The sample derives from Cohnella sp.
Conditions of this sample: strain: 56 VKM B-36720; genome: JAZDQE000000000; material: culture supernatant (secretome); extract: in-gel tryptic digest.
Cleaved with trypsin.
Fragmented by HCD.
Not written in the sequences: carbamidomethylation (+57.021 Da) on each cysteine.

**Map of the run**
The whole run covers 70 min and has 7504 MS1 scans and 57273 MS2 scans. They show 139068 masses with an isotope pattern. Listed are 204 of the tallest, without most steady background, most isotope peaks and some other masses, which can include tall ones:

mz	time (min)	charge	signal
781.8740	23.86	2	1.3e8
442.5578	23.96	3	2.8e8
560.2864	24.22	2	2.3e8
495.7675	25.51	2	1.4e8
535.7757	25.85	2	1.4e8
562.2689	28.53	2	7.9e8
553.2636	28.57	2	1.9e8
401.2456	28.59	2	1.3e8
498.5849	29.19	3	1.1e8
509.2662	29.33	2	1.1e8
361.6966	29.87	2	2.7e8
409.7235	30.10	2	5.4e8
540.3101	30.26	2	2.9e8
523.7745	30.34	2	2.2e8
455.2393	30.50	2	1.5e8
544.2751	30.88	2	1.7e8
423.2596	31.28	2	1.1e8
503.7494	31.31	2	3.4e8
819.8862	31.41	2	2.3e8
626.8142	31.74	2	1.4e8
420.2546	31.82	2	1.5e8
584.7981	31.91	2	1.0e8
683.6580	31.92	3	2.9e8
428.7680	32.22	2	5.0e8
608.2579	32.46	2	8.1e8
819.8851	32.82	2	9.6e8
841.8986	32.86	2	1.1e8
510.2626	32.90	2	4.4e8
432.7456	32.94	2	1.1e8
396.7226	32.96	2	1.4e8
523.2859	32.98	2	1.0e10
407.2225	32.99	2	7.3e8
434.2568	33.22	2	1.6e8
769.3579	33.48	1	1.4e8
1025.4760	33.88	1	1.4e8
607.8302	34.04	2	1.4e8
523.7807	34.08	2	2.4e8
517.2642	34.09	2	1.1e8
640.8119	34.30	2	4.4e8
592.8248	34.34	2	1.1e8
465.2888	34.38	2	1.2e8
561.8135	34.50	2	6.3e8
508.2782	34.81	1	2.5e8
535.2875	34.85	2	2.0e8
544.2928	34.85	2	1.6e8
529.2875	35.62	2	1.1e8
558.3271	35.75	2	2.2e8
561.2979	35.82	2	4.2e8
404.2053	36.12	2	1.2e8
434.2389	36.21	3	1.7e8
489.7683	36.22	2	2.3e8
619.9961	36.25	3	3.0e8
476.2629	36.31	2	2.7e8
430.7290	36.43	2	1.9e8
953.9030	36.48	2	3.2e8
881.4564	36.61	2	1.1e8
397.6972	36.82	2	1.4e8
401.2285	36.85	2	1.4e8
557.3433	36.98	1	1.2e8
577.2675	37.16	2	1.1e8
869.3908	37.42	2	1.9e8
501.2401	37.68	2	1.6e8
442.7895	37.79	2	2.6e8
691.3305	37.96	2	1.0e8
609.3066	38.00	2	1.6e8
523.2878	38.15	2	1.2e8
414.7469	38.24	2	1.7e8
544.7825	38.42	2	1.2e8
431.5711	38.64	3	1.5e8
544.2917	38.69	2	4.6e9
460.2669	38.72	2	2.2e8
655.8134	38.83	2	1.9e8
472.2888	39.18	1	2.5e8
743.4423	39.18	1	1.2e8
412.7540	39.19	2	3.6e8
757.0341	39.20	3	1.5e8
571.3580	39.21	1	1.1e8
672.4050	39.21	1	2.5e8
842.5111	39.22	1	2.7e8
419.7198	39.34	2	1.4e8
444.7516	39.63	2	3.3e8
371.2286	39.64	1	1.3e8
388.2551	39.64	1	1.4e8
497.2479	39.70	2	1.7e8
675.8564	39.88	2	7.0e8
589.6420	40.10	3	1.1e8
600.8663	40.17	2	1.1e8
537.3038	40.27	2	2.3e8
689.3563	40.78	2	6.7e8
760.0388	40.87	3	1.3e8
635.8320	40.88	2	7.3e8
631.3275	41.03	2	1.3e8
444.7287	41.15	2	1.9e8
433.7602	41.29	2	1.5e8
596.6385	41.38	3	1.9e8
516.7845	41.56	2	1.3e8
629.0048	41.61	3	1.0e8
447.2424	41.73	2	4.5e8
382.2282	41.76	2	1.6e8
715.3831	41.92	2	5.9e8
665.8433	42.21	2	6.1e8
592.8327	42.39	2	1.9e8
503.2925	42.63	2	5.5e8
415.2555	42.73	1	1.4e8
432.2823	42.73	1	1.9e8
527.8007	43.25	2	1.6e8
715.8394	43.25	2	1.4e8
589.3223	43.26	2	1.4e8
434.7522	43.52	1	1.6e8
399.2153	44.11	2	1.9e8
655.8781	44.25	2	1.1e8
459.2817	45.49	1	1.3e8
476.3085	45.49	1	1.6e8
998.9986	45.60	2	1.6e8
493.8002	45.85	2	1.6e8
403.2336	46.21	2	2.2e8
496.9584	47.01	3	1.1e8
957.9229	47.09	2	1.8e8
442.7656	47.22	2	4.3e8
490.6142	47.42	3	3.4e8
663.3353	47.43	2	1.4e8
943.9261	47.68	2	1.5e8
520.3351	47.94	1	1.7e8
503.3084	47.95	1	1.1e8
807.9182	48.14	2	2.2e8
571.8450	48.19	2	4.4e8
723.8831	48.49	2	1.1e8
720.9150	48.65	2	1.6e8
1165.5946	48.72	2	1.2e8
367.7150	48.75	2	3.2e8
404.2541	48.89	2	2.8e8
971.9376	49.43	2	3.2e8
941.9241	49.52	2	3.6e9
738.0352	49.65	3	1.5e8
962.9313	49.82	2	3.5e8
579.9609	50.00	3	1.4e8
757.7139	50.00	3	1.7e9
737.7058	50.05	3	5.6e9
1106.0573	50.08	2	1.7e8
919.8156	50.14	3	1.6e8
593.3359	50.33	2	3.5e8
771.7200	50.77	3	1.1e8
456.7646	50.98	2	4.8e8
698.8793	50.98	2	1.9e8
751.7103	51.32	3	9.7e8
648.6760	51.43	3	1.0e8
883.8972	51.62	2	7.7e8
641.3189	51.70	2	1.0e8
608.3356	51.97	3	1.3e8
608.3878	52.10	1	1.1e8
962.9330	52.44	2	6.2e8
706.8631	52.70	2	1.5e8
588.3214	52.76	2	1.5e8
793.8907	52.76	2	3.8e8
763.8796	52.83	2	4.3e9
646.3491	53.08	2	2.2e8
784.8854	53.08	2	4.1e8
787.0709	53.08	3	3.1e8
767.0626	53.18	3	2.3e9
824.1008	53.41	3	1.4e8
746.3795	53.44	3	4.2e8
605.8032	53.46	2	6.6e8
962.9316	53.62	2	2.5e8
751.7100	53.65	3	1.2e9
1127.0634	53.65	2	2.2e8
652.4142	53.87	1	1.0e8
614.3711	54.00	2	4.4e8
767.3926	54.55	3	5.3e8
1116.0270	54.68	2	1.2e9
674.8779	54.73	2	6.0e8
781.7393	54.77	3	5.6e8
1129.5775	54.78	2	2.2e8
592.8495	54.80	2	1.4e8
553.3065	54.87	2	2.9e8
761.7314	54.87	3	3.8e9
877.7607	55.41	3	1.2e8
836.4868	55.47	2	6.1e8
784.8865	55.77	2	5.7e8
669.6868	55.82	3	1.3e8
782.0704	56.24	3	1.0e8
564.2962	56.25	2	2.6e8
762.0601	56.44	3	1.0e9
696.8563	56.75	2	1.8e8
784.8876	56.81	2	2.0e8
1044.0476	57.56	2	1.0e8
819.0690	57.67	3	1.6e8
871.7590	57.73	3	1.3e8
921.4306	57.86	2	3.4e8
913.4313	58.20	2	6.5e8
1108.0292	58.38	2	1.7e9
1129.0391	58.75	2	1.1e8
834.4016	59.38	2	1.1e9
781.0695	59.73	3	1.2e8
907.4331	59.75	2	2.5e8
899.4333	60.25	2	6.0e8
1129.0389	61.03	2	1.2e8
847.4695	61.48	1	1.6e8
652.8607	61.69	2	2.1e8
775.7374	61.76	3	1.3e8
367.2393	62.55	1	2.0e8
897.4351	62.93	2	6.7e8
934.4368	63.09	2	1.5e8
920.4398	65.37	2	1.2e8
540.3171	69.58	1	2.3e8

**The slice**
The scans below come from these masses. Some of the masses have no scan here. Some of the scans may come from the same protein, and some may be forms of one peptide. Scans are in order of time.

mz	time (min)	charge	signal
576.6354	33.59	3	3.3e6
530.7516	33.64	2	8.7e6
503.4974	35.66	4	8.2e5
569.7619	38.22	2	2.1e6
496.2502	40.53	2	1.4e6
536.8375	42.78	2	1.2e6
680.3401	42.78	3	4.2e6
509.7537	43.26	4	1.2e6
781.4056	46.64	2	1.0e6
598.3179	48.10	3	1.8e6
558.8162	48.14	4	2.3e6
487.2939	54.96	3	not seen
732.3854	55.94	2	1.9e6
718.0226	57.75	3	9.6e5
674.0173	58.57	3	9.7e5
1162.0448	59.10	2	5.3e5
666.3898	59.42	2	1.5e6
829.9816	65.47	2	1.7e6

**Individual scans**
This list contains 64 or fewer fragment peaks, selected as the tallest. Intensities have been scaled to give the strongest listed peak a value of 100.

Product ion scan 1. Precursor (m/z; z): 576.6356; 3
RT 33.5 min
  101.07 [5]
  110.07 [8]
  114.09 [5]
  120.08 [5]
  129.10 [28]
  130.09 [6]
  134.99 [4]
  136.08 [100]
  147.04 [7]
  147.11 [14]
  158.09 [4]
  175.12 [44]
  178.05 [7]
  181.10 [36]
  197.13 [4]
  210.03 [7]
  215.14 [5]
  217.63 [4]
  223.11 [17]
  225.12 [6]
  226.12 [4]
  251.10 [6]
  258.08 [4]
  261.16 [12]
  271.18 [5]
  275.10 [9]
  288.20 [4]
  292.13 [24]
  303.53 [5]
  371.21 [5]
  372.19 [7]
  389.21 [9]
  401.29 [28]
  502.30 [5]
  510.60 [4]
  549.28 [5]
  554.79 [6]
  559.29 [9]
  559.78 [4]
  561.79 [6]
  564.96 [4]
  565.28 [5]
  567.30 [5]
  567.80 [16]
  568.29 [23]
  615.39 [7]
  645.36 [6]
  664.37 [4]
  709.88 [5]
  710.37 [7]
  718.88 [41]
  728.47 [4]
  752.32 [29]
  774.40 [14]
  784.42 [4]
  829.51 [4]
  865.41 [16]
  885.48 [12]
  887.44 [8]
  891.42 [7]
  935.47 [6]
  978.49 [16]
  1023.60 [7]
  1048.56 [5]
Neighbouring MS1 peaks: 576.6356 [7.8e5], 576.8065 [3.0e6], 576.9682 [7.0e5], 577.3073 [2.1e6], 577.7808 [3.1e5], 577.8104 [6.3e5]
Labelled peaks: 101.07 = Imm-Q, 110.07 = Imm-H, 129.10 = y(1)-H2O, 130.09 = y(1)-NH3, 136.08 = Imm-Y, 147.11 = y(1), 261.16 = y(2), 275.10 = b(2)-NH3, 292.13 = b(2), 371.21 = y(3)-H2O, 372.19 = y(3)-NH3, 389.21 = y(3), 502.30 = y(4), 615.39 = y(5), 709.88 = y(14)-H2O^2, 710.37 = y(14)-NH3^2, 718.88 = y(14)^2, 728.47 = y(6), 774.40 = y(15)-NH3^2, 829.51 = y(7), 1023.60 = y(9)
Matches: {"YQGGNNAGHTILIQNK": "99%"}
From: Adenylosuccinate synthetase (purA, A0ABT6TRT8, Cohnella hashimotonis)

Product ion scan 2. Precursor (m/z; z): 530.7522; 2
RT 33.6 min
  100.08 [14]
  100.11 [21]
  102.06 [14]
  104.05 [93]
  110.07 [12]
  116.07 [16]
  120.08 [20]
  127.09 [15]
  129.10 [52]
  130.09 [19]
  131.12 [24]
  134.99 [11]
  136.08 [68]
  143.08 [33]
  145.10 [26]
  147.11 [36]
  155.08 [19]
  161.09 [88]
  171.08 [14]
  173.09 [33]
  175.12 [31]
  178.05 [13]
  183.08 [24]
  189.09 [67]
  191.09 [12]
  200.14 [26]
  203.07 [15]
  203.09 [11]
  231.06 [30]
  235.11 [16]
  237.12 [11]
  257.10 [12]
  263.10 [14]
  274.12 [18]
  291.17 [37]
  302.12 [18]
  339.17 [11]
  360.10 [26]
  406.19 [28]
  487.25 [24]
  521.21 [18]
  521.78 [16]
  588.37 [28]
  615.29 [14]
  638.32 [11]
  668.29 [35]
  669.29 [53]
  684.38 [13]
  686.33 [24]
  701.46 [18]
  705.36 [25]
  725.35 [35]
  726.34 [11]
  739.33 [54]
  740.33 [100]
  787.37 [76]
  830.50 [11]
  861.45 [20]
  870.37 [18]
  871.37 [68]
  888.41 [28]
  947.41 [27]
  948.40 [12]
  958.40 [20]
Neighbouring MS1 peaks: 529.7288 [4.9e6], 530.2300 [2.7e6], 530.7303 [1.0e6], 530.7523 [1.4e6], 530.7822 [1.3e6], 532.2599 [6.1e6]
Labelled peaks: 136.08 = Imm-Y, 175.12 = y(1), 274.12 = b(2), 615.29 = y(4), 686.33 = y(5), 787.37 = y(6), 947.41 = y(7)
Matches: {"ICTAYNYR": "99%"}
From: Adenylosuccinate synthetase (purA, A0ABT6TRT8, Cohnella hashimotonis)

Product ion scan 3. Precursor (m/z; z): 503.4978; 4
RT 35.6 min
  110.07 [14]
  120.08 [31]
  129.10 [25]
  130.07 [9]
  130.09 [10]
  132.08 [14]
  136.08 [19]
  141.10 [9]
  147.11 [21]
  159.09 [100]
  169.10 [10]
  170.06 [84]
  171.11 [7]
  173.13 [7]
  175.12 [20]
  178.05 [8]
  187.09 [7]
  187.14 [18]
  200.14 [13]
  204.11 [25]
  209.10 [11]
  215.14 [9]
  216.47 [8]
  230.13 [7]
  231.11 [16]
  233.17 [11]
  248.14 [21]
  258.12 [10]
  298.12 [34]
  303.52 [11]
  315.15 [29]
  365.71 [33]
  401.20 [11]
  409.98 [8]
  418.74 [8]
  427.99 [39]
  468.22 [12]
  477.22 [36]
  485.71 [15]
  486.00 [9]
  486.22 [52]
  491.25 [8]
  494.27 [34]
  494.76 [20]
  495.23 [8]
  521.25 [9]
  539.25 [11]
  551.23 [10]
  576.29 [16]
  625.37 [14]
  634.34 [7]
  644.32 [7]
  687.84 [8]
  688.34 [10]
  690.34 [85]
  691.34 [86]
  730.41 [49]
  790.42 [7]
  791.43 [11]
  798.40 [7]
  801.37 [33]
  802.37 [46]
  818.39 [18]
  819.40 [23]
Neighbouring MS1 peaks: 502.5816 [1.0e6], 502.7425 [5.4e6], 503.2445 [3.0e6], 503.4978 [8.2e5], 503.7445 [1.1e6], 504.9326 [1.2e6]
Labelled peaks: 110.07 = Imm-H, 120.08 = Imm-F, 129.10 = y(1)-H2O, 130.09 = y(1)-NH3, 141.10 = a(2), 147.11 = y(1), 169.10 = b(2), 491.25 = y(13)^3, 521.25 = y(9)^2, 539.25 = b(6), 644.32 = y(11)^2, 687.84 = y(12)^2, 688.34 = y(12)^2 M+1, 798.40 = y(7)
Matches: {"APSPDAPSFVNEGDKVHDK with an M+1 precursor": "90%"}
From: Biotin carboxyl carrier protein of acetyl-CoA carboxylase (accB, A0ABT6THP1, Cohnella hashimotonis)

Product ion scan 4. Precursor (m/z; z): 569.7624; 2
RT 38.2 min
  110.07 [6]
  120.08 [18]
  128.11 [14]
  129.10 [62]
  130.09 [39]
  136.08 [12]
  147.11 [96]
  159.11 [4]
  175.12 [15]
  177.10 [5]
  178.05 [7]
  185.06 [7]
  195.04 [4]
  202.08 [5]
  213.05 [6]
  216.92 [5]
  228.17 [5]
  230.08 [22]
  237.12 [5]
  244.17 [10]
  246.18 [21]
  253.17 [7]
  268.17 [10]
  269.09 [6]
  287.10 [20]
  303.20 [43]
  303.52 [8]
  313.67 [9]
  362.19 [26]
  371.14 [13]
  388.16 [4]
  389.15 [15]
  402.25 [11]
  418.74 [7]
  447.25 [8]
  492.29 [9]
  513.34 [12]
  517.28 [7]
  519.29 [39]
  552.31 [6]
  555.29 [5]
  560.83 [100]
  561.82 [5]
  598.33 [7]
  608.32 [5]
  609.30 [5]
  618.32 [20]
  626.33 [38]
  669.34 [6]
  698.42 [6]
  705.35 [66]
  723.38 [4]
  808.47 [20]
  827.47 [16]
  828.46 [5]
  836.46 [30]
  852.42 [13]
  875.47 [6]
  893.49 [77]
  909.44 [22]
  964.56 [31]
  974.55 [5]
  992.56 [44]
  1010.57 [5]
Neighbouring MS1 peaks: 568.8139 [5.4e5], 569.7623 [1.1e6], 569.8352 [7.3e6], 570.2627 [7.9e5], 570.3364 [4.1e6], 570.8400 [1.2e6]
Labelled peaks: 120.08 = Imm-F, 175.12 = y(1), 202.08 = a(2), 213.05 = b(2)-NH3, 230.08 = b(2), 269.09 = b(3)-H2O, 287.10 = b(3), 402.25 = y(3), 517.28 = y(4), 618.32 = y(5), 705.35 = y(6), 852.42 = y(7), 909.44 = y(8)
Matches: {"DNGFSTDNLR": "99%"}
From: Adenylosuccinate synthetase (purA, A0ABT6TRT8, Cohnella hashimotonis)

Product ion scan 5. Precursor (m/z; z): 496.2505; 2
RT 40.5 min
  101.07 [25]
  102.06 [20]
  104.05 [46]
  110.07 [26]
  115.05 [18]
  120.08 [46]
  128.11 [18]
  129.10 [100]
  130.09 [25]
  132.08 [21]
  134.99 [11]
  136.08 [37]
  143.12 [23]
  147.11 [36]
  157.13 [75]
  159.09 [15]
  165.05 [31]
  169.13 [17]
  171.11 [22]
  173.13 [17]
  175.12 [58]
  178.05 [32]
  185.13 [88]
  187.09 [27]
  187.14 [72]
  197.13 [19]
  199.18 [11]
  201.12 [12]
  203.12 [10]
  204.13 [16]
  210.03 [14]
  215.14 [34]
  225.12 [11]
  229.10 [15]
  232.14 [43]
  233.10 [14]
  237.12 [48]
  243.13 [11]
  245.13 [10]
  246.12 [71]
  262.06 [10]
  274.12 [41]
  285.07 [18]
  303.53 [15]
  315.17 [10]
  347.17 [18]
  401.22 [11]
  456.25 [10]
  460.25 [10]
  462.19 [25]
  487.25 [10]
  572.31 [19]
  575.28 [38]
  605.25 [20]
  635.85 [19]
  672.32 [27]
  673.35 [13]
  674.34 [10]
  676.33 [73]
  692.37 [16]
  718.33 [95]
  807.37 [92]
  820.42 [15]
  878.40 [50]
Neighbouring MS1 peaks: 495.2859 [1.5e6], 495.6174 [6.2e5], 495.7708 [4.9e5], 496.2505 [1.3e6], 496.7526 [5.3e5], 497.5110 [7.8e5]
Labelled peaks: 104.05 = Imm-M, 157.13 = a(2), 175.12 = y(1), 185.13 = b(2), 232.14 = y(2), 347.17 = y(3), 462.19 = y(4), 487.25 = p-H2O^2, 575.28 = y(5), 676.33 = y(6), 807.37 = y(7), 878.40 = y(8)
Matches: {"IAMTLDDGR": "99%"}
From: Acetyl-coenzyme A carboxylase carboxyl transferase subunit beta (accD, A0ABT6TE13, Cohnella hashimotonis)

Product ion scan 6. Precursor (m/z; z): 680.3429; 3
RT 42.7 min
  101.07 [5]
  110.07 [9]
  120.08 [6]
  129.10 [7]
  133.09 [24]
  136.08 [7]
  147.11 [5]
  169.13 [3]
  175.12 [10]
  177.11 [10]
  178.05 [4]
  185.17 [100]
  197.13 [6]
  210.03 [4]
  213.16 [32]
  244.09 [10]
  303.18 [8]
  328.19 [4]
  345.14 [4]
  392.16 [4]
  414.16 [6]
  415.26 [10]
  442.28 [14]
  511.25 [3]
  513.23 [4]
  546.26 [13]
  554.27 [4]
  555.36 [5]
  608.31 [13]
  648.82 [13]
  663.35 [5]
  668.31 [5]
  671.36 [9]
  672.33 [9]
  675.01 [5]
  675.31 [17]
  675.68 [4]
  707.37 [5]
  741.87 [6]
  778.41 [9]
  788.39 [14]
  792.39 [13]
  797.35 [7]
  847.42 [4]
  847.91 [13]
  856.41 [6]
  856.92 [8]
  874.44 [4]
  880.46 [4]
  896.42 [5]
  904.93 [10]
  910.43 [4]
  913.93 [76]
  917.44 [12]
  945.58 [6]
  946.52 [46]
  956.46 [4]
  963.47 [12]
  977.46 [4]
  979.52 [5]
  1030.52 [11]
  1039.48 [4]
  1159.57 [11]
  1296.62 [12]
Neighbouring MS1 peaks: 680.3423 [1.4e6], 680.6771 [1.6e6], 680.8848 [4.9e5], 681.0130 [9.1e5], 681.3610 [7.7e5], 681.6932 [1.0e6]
Labelled peaks: 101.07 = Imm-Q, 110.07 = Imm-H, 175.12 = y(1), 185.17 = a(2), 213.16 = b(2), 244.09 = int(DQ), 303.18 = y(3), 328.19 = b(3), 345.14 = int(DQT), 546.26 = y(5), 648.82 = y(11)^2, 675.31 = y(6), 741.87 = y(13)^2, 788.39 = y(7), 792.39 = y(14)^2, 847.42 = y(15)-H2O^2, 847.91 = y(15)-NH3^2, 856.41 = y(15)^2, 856.92 = y(15)^2 M+1, 880.46 = b(8), 904.93 = y(16)-H2O^2, 913.93 = y(16)^2, 917.44 = y(8), 963.47 = y(17)^2, 1030.52 = y(9), 1159.57 = y(10), 1296.62 = y(11)
Matches: {"LVDQTSVHELEIENEGAR": "99%"}
From: a variant or close relative of Biotin carboxyl carrier protein of acetyl-CoA carboxylase (accB, A0ABT6THP1, Cohnella hashimotonis)

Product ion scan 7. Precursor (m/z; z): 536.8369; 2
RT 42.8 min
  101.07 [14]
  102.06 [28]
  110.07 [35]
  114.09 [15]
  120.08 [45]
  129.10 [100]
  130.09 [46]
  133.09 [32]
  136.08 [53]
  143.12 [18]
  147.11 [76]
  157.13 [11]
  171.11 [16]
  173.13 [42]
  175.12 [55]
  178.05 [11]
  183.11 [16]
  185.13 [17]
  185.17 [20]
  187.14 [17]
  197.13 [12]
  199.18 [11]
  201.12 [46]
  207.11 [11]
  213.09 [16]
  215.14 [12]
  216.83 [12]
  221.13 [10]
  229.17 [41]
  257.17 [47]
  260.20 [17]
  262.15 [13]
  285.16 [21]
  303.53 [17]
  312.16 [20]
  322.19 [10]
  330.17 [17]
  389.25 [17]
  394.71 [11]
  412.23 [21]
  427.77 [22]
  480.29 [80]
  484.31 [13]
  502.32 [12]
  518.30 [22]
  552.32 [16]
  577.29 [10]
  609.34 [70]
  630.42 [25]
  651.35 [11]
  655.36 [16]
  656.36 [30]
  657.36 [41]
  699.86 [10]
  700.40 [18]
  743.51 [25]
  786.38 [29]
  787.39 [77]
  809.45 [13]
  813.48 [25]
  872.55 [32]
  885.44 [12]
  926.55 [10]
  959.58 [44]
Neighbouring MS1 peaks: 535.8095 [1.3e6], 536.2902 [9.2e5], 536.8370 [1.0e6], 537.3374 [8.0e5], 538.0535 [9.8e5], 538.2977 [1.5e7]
Labelled peaks: 102.06 = Imm-E, 129.10 = y(1)-H2O, 130.09 = y(1)-NH3, 147.11 = y(1), 173.13 = a(2), 183.11 = b(2)-H2O, 201.12 = b(2), 260.20 = y(2), 312.16 = b(3)-H2O, 330.17 = b(3), 427.77 = y(7)-H2O^2, 480.29 = y(8)^2, 484.31 = y(4)-H2O, 502.32 = y(4), 630.42 = y(5), 700.40 = b(6), 743.51 = y(6), 813.48 = b(7), 872.55 = y(7), 926.55 = b(8), 959.58 = y(8)
Matches: {"LSEIKELIK": "99%"}
From: Biotin carboxyl carrier protein of acetyl-CoA carboxylase (accB, A0ABT6THP1, Cohnella hashimotonis)

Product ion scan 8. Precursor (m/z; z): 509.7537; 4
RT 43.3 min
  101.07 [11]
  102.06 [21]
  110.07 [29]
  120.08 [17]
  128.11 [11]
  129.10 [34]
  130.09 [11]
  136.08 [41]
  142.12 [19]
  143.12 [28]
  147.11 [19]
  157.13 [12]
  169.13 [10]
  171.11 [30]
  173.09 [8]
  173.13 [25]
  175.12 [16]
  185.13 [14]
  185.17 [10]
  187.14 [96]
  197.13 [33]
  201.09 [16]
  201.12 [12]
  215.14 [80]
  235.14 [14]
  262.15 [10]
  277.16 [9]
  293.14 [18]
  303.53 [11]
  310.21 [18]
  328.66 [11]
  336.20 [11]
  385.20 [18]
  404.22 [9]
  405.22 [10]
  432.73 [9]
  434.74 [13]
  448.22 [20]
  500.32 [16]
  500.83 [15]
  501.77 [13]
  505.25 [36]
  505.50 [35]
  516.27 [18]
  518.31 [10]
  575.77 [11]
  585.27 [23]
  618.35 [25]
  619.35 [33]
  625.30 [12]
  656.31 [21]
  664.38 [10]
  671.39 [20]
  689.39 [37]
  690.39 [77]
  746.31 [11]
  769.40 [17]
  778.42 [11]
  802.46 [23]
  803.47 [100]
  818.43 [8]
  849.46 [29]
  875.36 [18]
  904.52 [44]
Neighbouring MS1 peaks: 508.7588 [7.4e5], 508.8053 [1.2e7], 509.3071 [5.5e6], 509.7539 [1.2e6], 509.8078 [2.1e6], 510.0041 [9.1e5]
Labelled peaks: 101.07 = a(1), 102.06 = Imm-E, 110.07 = Imm-H, 136.08 = Imm-Y, 175.12 = y(1), 262.15 = y(2), 293.14 = y(5)^2, 328.66 = y(6)^2, 385.20 = y(7)^2, 434.74 = y(8)^2, 448.22 = y(4), 505.25 = b(4), 505.50 = p-NH3^4, 516.27 = y(9)^2, 575.77 = b(9)-H2O^2, 585.27 = y(5), 625.30 = b(10)-H2O^2, 656.31 = y(6), 746.31 = b(6)-NH3, 769.40 = y(7), 875.36 = b(7)-NH3
Matches: {"QGYREEEIYVLAHGESR": "99%"}
From: General stress protein (KB449_21750, A0ABT6TL85, Cohnella hashimotonis)

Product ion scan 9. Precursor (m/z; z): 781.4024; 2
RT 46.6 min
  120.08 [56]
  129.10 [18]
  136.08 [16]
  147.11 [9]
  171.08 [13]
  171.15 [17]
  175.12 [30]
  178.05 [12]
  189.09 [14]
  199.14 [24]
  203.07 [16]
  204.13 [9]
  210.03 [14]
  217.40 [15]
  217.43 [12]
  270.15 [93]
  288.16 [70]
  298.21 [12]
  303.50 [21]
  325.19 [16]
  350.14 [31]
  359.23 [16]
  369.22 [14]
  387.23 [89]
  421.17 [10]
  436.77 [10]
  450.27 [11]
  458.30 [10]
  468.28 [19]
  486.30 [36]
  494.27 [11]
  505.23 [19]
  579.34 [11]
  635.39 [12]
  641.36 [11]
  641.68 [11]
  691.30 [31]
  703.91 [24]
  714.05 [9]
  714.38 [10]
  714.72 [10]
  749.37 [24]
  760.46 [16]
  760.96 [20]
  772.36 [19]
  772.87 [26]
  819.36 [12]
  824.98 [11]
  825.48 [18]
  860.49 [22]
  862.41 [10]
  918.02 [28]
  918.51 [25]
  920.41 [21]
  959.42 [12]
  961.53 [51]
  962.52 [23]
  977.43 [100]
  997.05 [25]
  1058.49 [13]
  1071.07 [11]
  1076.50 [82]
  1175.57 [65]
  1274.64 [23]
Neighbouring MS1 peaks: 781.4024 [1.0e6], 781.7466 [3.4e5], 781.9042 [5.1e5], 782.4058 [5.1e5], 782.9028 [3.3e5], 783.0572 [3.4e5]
Labelled peaks: 129.10 = y(1)-H2O, 147.11 = y(1), 171.08 = b(2)-H2O, 171.15 = int(VV-CO), 189.09 = b(2), 199.14 = int(VV), 204.13 = y(2), 270.15 = b(3)-H2O, 288.16 = b(3), 298.21 = int(VVV), 359.23 = a(4), 369.22 = b(4)-H2O, 387.23 = b(4), 458.30 = a(5), 468.28 = b(5)-H2O, 486.30 = b(5), 505.23 = y(5), 691.30 = y(6), 819.36 = y(7), 920.41 = y(8), 959.42 = y(9)-H2O, 977.43 = y(9), 1058.49 = y(10)-H2O, 1076.50 = y(10), 1175.57 = y(11), 1274.64 = y(12)
Matches: {"STVVVVGTQWGDEGK": "99%"}
From: Adenylosuccinate synthetase (purA, A0ABT6TRT8, Cohnella hashimotonis)

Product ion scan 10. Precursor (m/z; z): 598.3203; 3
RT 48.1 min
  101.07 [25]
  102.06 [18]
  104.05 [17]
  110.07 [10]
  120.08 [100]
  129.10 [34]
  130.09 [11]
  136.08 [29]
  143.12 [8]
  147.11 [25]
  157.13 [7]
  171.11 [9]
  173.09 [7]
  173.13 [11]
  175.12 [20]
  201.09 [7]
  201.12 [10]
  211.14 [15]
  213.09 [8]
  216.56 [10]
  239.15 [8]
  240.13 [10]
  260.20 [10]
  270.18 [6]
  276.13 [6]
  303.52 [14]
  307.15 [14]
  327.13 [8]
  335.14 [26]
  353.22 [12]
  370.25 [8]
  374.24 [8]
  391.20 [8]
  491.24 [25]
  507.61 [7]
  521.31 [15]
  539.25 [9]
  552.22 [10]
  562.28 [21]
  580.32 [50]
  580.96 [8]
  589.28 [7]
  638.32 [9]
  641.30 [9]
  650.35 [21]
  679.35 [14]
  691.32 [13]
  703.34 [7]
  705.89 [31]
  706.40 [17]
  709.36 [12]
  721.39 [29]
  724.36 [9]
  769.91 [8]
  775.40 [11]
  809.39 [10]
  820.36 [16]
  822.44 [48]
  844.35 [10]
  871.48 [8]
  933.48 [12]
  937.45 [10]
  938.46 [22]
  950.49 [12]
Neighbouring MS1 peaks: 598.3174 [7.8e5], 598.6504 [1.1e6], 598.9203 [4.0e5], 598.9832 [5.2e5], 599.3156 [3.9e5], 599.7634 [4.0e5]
Labelled peaks: 101.07 = a(1), 102.06 = Imm-E, 120.08 = Imm-F, 129.10 = y(1)-H2O, 130.09 = y(1)-NH3, 147.11 = y(1), 239.15 = b(2)-H2O, 240.13 = b(2)-NH3, 260.20 = y(2), 327.13 = int(PDN), 353.22 = b(3)-NH3, 370.25 = b(3), 374.24 = y(3), 521.31 = y(4), 650.35 = y(5), 679.35 = b(6)-NH3, 703.34 = y(12)-H2O^2, 721.39 = y(6), 822.44 = y(7), 933.48 = y(8)-NH3, 950.49 = y(8)
Matches: {"QKLPDNFQTAEFNLK": "90%"}
From: Acetyl-coenzyme A carboxylase carboxyl transferase subunit beta (accD, A0ABT6TE13, Cohnella hashimotonis)
Likely co-fragmented peptide: EHDVFDTMEEAGMQR (3+), giving 175.12 = y(1), 491.24 = y(4), 562.28 = y(5), 691.32 = y(6), 820.36 = y(7), 844.35 = b(7)

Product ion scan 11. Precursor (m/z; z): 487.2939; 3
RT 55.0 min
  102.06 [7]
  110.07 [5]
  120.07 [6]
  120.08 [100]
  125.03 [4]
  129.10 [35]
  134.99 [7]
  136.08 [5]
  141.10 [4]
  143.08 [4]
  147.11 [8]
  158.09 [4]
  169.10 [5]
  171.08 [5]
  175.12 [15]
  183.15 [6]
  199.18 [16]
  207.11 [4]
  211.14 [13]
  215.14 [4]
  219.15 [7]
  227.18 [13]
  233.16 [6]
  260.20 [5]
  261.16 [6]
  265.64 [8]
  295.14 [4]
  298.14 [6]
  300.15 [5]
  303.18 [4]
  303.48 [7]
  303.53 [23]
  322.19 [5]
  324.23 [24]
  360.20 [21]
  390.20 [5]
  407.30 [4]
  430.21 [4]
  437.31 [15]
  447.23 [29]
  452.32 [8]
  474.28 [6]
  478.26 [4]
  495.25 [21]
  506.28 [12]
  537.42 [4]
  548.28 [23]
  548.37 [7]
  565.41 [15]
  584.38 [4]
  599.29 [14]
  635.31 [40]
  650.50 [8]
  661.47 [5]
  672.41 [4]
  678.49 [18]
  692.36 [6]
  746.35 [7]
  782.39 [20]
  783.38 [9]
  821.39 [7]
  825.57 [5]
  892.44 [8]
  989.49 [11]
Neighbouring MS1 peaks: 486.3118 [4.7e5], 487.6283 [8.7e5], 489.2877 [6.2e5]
Labelled peaks: 120.08 = Imm-F, 158.09 = y(1)-NH3, 175.12 = y(1), 183.15 = int(LP-CO), 199.18 = int(LL-CO), 211.14 = int(LP), 227.18 = int(LL), 233.16 = int(LF-CO), 261.16 = int(LF), 265.64 = y(6)-H2O^2, 303.18 = y(3), 324.23 = int(LPL), 360.20 = y(4), 430.21 = y(5)-NH3, 437.31 = int(LPLL), 447.23 = y(5), 452.32 = b(4), 537.42 = a(5), 548.28 = y(6), 548.37 = b(5)-NH3, 565.41 = b(5), 584.38 = int(PLLLF), 635.31 = y(7), 650.50 = a(6), 661.47 = b(6)-NH3, 678.49 = b(6), 782.39 = y(8), 825.57 = b(7)
Matches: {"KLPLLLFSTSGGAR": "99%"}
From: Acetyl-coenzyme A carboxylase carboxyl transferase subunit beta (accD, A0ABT6TE13, Cohnella hashimotonis)

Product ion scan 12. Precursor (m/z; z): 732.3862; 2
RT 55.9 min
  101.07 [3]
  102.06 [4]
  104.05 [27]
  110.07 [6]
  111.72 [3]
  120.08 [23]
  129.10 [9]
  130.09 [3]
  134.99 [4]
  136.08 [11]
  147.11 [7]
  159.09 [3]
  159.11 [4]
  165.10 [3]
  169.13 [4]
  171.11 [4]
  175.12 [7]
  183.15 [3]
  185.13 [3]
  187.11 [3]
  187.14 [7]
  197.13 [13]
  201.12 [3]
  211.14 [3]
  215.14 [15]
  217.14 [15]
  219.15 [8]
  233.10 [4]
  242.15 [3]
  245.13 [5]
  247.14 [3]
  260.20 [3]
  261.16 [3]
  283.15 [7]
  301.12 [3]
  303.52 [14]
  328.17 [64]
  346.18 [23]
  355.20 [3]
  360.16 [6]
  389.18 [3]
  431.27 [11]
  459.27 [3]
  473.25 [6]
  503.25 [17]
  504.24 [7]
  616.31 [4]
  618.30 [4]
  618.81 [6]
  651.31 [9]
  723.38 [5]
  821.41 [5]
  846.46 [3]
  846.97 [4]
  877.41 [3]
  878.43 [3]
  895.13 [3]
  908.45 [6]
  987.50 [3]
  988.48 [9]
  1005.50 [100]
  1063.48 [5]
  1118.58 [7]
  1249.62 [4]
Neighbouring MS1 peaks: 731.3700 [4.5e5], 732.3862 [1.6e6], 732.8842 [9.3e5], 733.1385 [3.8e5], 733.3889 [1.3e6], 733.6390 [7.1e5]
Labelled peaks: 102.06 = Imm-E, 104.05 = Imm-M, 120.08 = Imm-F, 129.10 = y(1)-H2O, 130.09 = y(1)-NH3, 147.11 = y(1), 171.11 = int(GI), 183.15 = int(IP-CO), 187.14 = a(2), 197.13 = b(2)-H2O, 211.14 = int(IP), 215.14 = b(2), 217.14 = int(MI-CO), 233.10 = int(TM), 245.13 = int(MI), 261.16 = y(2), 328.17 = b(3)-H2O, 346.18 = b(3), 355.20 = int(IPSG), 431.27 = a(4), 459.27 = b(4), 503.25 = y(9)^2, 504.24 = y(4), 616.31 = y(11)-H2O^2, 651.31 = y(5), 723.38 = p-H2O^2, 821.41 = y(7), 908.45 = y(8), 987.50 = y(9)-H2O, 988.48 = y(9)-NH3, 1005.50 = y(9), 1118.58 = y(10), 1249.62 = y(11)
Matches: {"LTMIPSGIFNENK": "99%"}
From: Adenylosuccinate synthetase (purA, A0ABT6TRT8, Cohnella hashimotonis)

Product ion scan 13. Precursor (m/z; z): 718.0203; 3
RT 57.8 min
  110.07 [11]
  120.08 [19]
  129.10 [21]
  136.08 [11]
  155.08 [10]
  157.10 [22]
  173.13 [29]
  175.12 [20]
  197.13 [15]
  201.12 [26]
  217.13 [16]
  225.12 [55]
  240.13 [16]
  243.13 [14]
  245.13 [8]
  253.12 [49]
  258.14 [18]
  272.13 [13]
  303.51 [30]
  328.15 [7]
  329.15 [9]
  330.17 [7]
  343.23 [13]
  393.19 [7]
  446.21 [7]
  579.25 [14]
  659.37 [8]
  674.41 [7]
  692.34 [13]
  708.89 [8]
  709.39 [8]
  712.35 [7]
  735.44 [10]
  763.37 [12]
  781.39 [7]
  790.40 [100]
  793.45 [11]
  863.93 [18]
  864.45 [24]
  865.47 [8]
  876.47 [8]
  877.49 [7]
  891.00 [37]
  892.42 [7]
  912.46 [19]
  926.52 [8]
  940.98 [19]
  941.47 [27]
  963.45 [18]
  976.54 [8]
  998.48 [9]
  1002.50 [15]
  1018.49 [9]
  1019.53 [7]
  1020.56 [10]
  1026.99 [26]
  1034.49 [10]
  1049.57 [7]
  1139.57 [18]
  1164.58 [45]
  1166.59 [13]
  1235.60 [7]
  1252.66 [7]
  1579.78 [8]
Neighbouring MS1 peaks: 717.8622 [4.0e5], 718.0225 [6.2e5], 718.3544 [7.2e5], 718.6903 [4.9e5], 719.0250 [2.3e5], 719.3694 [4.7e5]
Labelled peaks: 110.07 = Imm-H, 120.08 = Imm-F, 129.10 = a(2), 157.10 = b(2), 175.12 = y(1), 272.13 = b(3), 328.15 = int(PTE), 329.15 = b(4), 712.35 = p-NH3^3, 781.39 = y(13)-H2O^2, 790.40 = y(13)^2, 863.93 = y(14)^2, 912.46 = y(15)^2, 940.98 = y(16)^2, 941.47 = y(16)^2 M+1, 998.48 = y(17)^2, 1002.50 = y(8), 1018.49 = y(18)-NH3^2, 1026.99 = y(18)^2, 1139.57 = y(9), 1235.60 = y(10)-NH3, 1252.66 = y(10), 1579.78 = y(13)
Matches: {"VGDGPFPTELHD[+14.0157]DLGNWIR": "45%", "VGDGPFPTELHDD[+14.0157]LGNWIR": "45%"}
From: Adenylosuccinate synthetase (purA, A0ABT6TRT8, Cohnella hashimotonis)

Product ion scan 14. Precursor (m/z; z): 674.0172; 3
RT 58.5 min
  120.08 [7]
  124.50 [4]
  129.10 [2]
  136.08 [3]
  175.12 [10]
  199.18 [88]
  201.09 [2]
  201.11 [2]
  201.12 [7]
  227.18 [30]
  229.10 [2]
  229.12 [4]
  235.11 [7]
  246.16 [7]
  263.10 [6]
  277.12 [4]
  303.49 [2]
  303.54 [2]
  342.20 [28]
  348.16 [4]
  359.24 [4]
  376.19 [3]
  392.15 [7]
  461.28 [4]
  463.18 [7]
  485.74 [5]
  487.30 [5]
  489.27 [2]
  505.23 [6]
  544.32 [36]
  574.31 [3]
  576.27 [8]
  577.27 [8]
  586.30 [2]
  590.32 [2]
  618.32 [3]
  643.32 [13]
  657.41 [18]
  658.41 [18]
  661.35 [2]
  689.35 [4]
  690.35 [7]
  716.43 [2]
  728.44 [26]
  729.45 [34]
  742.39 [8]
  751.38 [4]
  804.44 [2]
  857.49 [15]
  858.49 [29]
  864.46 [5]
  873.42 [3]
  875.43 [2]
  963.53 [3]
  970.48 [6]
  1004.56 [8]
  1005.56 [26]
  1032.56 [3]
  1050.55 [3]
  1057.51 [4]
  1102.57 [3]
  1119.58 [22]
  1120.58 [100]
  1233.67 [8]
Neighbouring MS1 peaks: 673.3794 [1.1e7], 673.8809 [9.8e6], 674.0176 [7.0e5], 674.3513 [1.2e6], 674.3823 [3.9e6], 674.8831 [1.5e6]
Labelled peaks: 120.08 = Imm-F, 136.08 = Imm-Y, 175.12 = y(1), 201.12 = a(2), 229.12 = b(2), 376.19 = b(7)^2, 485.74 = y(8)^2, 574.31 = b(11)^2, 586.30 = y(4), 643.32 = y(5), 689.35 = b(13)^2, 690.35 = y(12)-H2O^2, 742.39 = y(6), 751.38 = b(7), 864.46 = b(8), 873.42 = y(7), 963.53 = b(9), 970.48 = y(8), 1032.56 = b(10)-H2O, 1050.55 = b(10), 1057.51 = y(9)
Matches: {"DLSGLHQIVSPMVGTFYR": "99%"}
From: Biotin carboxyl carrier protein of acetyl-CoA carboxylase (accB, A0ABT6THP1, Cohnella hashimotonis)

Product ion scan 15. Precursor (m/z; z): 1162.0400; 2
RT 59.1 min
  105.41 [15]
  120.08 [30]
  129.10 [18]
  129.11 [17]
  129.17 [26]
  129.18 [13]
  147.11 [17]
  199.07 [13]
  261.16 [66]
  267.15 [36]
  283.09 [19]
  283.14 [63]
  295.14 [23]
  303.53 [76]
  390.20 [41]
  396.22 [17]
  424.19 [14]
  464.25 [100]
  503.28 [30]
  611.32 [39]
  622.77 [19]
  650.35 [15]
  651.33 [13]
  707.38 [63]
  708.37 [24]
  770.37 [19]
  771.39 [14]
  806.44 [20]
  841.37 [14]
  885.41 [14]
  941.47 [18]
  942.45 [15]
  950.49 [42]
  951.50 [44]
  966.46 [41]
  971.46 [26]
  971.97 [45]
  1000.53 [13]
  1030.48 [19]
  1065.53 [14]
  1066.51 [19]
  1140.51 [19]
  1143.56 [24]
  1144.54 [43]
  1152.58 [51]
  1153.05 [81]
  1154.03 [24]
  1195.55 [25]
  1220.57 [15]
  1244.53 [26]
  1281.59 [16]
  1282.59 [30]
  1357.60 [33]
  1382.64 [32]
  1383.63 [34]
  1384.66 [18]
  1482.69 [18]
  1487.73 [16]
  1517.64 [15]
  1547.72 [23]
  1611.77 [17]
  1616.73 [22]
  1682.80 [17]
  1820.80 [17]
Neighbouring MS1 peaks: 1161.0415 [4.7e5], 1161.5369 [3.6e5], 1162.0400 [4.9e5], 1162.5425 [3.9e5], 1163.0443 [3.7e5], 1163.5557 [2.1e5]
Labelled peaks: 120.08 = Imm-F, 129.10 = y(1)-H2O, 147.11 = y(1), 267.15 = a(2), 295.14 = b(2), 424.19 = b(3), 464.25 = y(4), 611.32 = y(5), 950.49 = y(8), 1065.53 = y(9), 1281.59 = y(11), 1282.59 = y(11) M+1, 1382.64 = y(12)
Matches: {"FFETDADLTSEDPLEFPGYK with an M+2 precursor": "90%"}
From: Acetyl-coenzyme A carboxylase carboxyl transferase subunit beta (accD, A0ABT6TE13, Cohnella hashimotonis)

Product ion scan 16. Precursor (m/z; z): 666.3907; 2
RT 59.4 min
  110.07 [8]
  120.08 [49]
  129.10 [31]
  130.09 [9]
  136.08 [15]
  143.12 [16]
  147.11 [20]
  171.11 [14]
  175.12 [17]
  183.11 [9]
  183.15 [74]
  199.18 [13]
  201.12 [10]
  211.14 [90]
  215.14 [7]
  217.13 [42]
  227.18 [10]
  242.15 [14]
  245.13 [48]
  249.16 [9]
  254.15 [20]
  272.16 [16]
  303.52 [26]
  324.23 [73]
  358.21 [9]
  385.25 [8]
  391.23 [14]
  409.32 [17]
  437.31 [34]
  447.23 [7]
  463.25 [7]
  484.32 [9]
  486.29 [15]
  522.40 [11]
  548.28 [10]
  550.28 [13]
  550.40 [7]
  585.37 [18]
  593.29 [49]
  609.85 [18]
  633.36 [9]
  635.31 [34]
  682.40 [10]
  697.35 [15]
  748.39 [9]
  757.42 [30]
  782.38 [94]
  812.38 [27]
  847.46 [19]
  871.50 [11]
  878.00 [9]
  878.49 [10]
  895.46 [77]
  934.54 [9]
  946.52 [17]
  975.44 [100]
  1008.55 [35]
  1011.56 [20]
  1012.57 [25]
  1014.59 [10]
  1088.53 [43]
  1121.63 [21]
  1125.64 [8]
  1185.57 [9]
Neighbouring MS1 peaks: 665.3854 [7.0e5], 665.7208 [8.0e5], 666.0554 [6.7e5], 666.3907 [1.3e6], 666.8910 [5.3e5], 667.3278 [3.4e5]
Against scan 11, this peptide measures about 128.09 Da lighter. Shared peaks include scan 11's y(1), y(5), y(6), y(7) and y(8). Shifted by that mass: scan 11's b(4) to 324.23 (b(3) here), b(5) to 437.31 (b(4) here), b(6) to 550.40 (b(5) here).
Labelled peaks: 120.08 = Imm-F, 175.12 = y(1), 183.15 = a(2), 199.18 = int(LL-CO), 211.14 = b(2), 227.18 = int(LL), 324.23 = b(3), 409.32 = a(4), 437.31 = b(4), 447.23 = y(5), 522.40 = a(5), 548.28 = y(6), 550.40 = b(5), 609.85 = y(12)^2, 635.31 = y(7), 782.38 = y(8), 895.46 = y(9), 1008.55 = y(10), 1121.63 = y(11)
Matches: {"LPLLLFSTSGGAR": "99%"}
From: Acetyl-coenzyme A carboxylase carboxyl transferase subunit beta (accD, A0ABT6TE13, Cohnella hashimotonis)

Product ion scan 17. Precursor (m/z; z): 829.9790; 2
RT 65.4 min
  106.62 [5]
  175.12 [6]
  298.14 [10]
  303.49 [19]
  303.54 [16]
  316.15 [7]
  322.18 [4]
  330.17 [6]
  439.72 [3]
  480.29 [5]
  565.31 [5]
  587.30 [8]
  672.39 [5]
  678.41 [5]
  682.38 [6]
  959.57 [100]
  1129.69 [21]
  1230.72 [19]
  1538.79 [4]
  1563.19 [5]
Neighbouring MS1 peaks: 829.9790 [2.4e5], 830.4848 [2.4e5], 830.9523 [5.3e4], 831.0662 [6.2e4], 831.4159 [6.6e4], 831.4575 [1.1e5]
Labelled peaks: 175.12 = y(1), 298.14 = b(3)-H2O, 316.15 = b(3), 330.17 = int(SEL), 480.29 = y(9)^2, 565.31 = y(5), 587.30 = b(6), 678.41 = y(6), 682.38 = b(7)-H2O, 959.57 = y(9), 1129.69 = y(11), 1230.72 = y(12)
Matches: {"VSELTGIPIAIFSVGR": "98%"}
From: Adenylosuccinate synthetase (purA, A0ABT6TRT8, Cohnella hashimotonis)

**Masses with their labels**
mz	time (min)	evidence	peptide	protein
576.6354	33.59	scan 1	YQGGNNAGHTILIQNK	purA
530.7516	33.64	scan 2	ICTAYNYR	purA
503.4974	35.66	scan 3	APSPDAPSFVNEGDKVHDK with an M+1 precursor	accB
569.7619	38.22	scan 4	DNGFSTDNLR	purA
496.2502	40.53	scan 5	IAMTLDDGR	accD
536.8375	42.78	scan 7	LSEIKELIK	accB
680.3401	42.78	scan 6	LVDQTSVHELEIENEGAR	a variant or close relative of accB
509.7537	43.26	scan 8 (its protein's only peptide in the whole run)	QGYREEEIYVLAHGESR	General stress protein (A0ABT6TL85) (rests on one peptide)
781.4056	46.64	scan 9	STVVVVGTQWGDEGK	purA
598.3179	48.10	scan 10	QKLPDNFQTAEFNLK	accD
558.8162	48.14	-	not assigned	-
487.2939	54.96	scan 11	KLPLLLFSTSGGAR	accD
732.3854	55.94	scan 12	LTMIPSGIFNENK	purA
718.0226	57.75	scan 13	VGDGPFPTELHD[+14.0157]DLGNWIR (site uncertain)	purA
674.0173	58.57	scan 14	DLSGLHQIVSPMVGTFYR	accB
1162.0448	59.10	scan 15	FFETDADLTSEDPLEFPGYK with an M+2 precursor	accD
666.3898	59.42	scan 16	LPLLLFSTSGGAR	accD
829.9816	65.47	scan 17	VSELTGIPIAIFSVGR	purA

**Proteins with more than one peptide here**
- Scans 1, 2, 4, 9, 12, 13 and 17: 7 peptides of Adenylosuccinate synthetase (purA, A0ABT6TRT8, Cohnella hashimotonis). These scans cover residues 2-16, 33-48, 52-64, 88-97, 272-290, 342-349 and 400-415 of its 428 residues.
- Scans 3, 6, 7 and 14: 4 peptides of Biotin carboxyl carrier protein of acetyl-CoA carboxylase (accB, A0ABT6THP1, Cohnella hashimotonis) or of its close relatives.
- Scans 5, 10, 11, 15 and 16: 5 peptides of Acetyl-coenzyme A carboxylase carboxyl transferase subunit beta (accD, A0ABT6TE13, Cohnella hashimotonis). These scans cover residues 73-101, 162-175 and 248-262 of its 295 residues.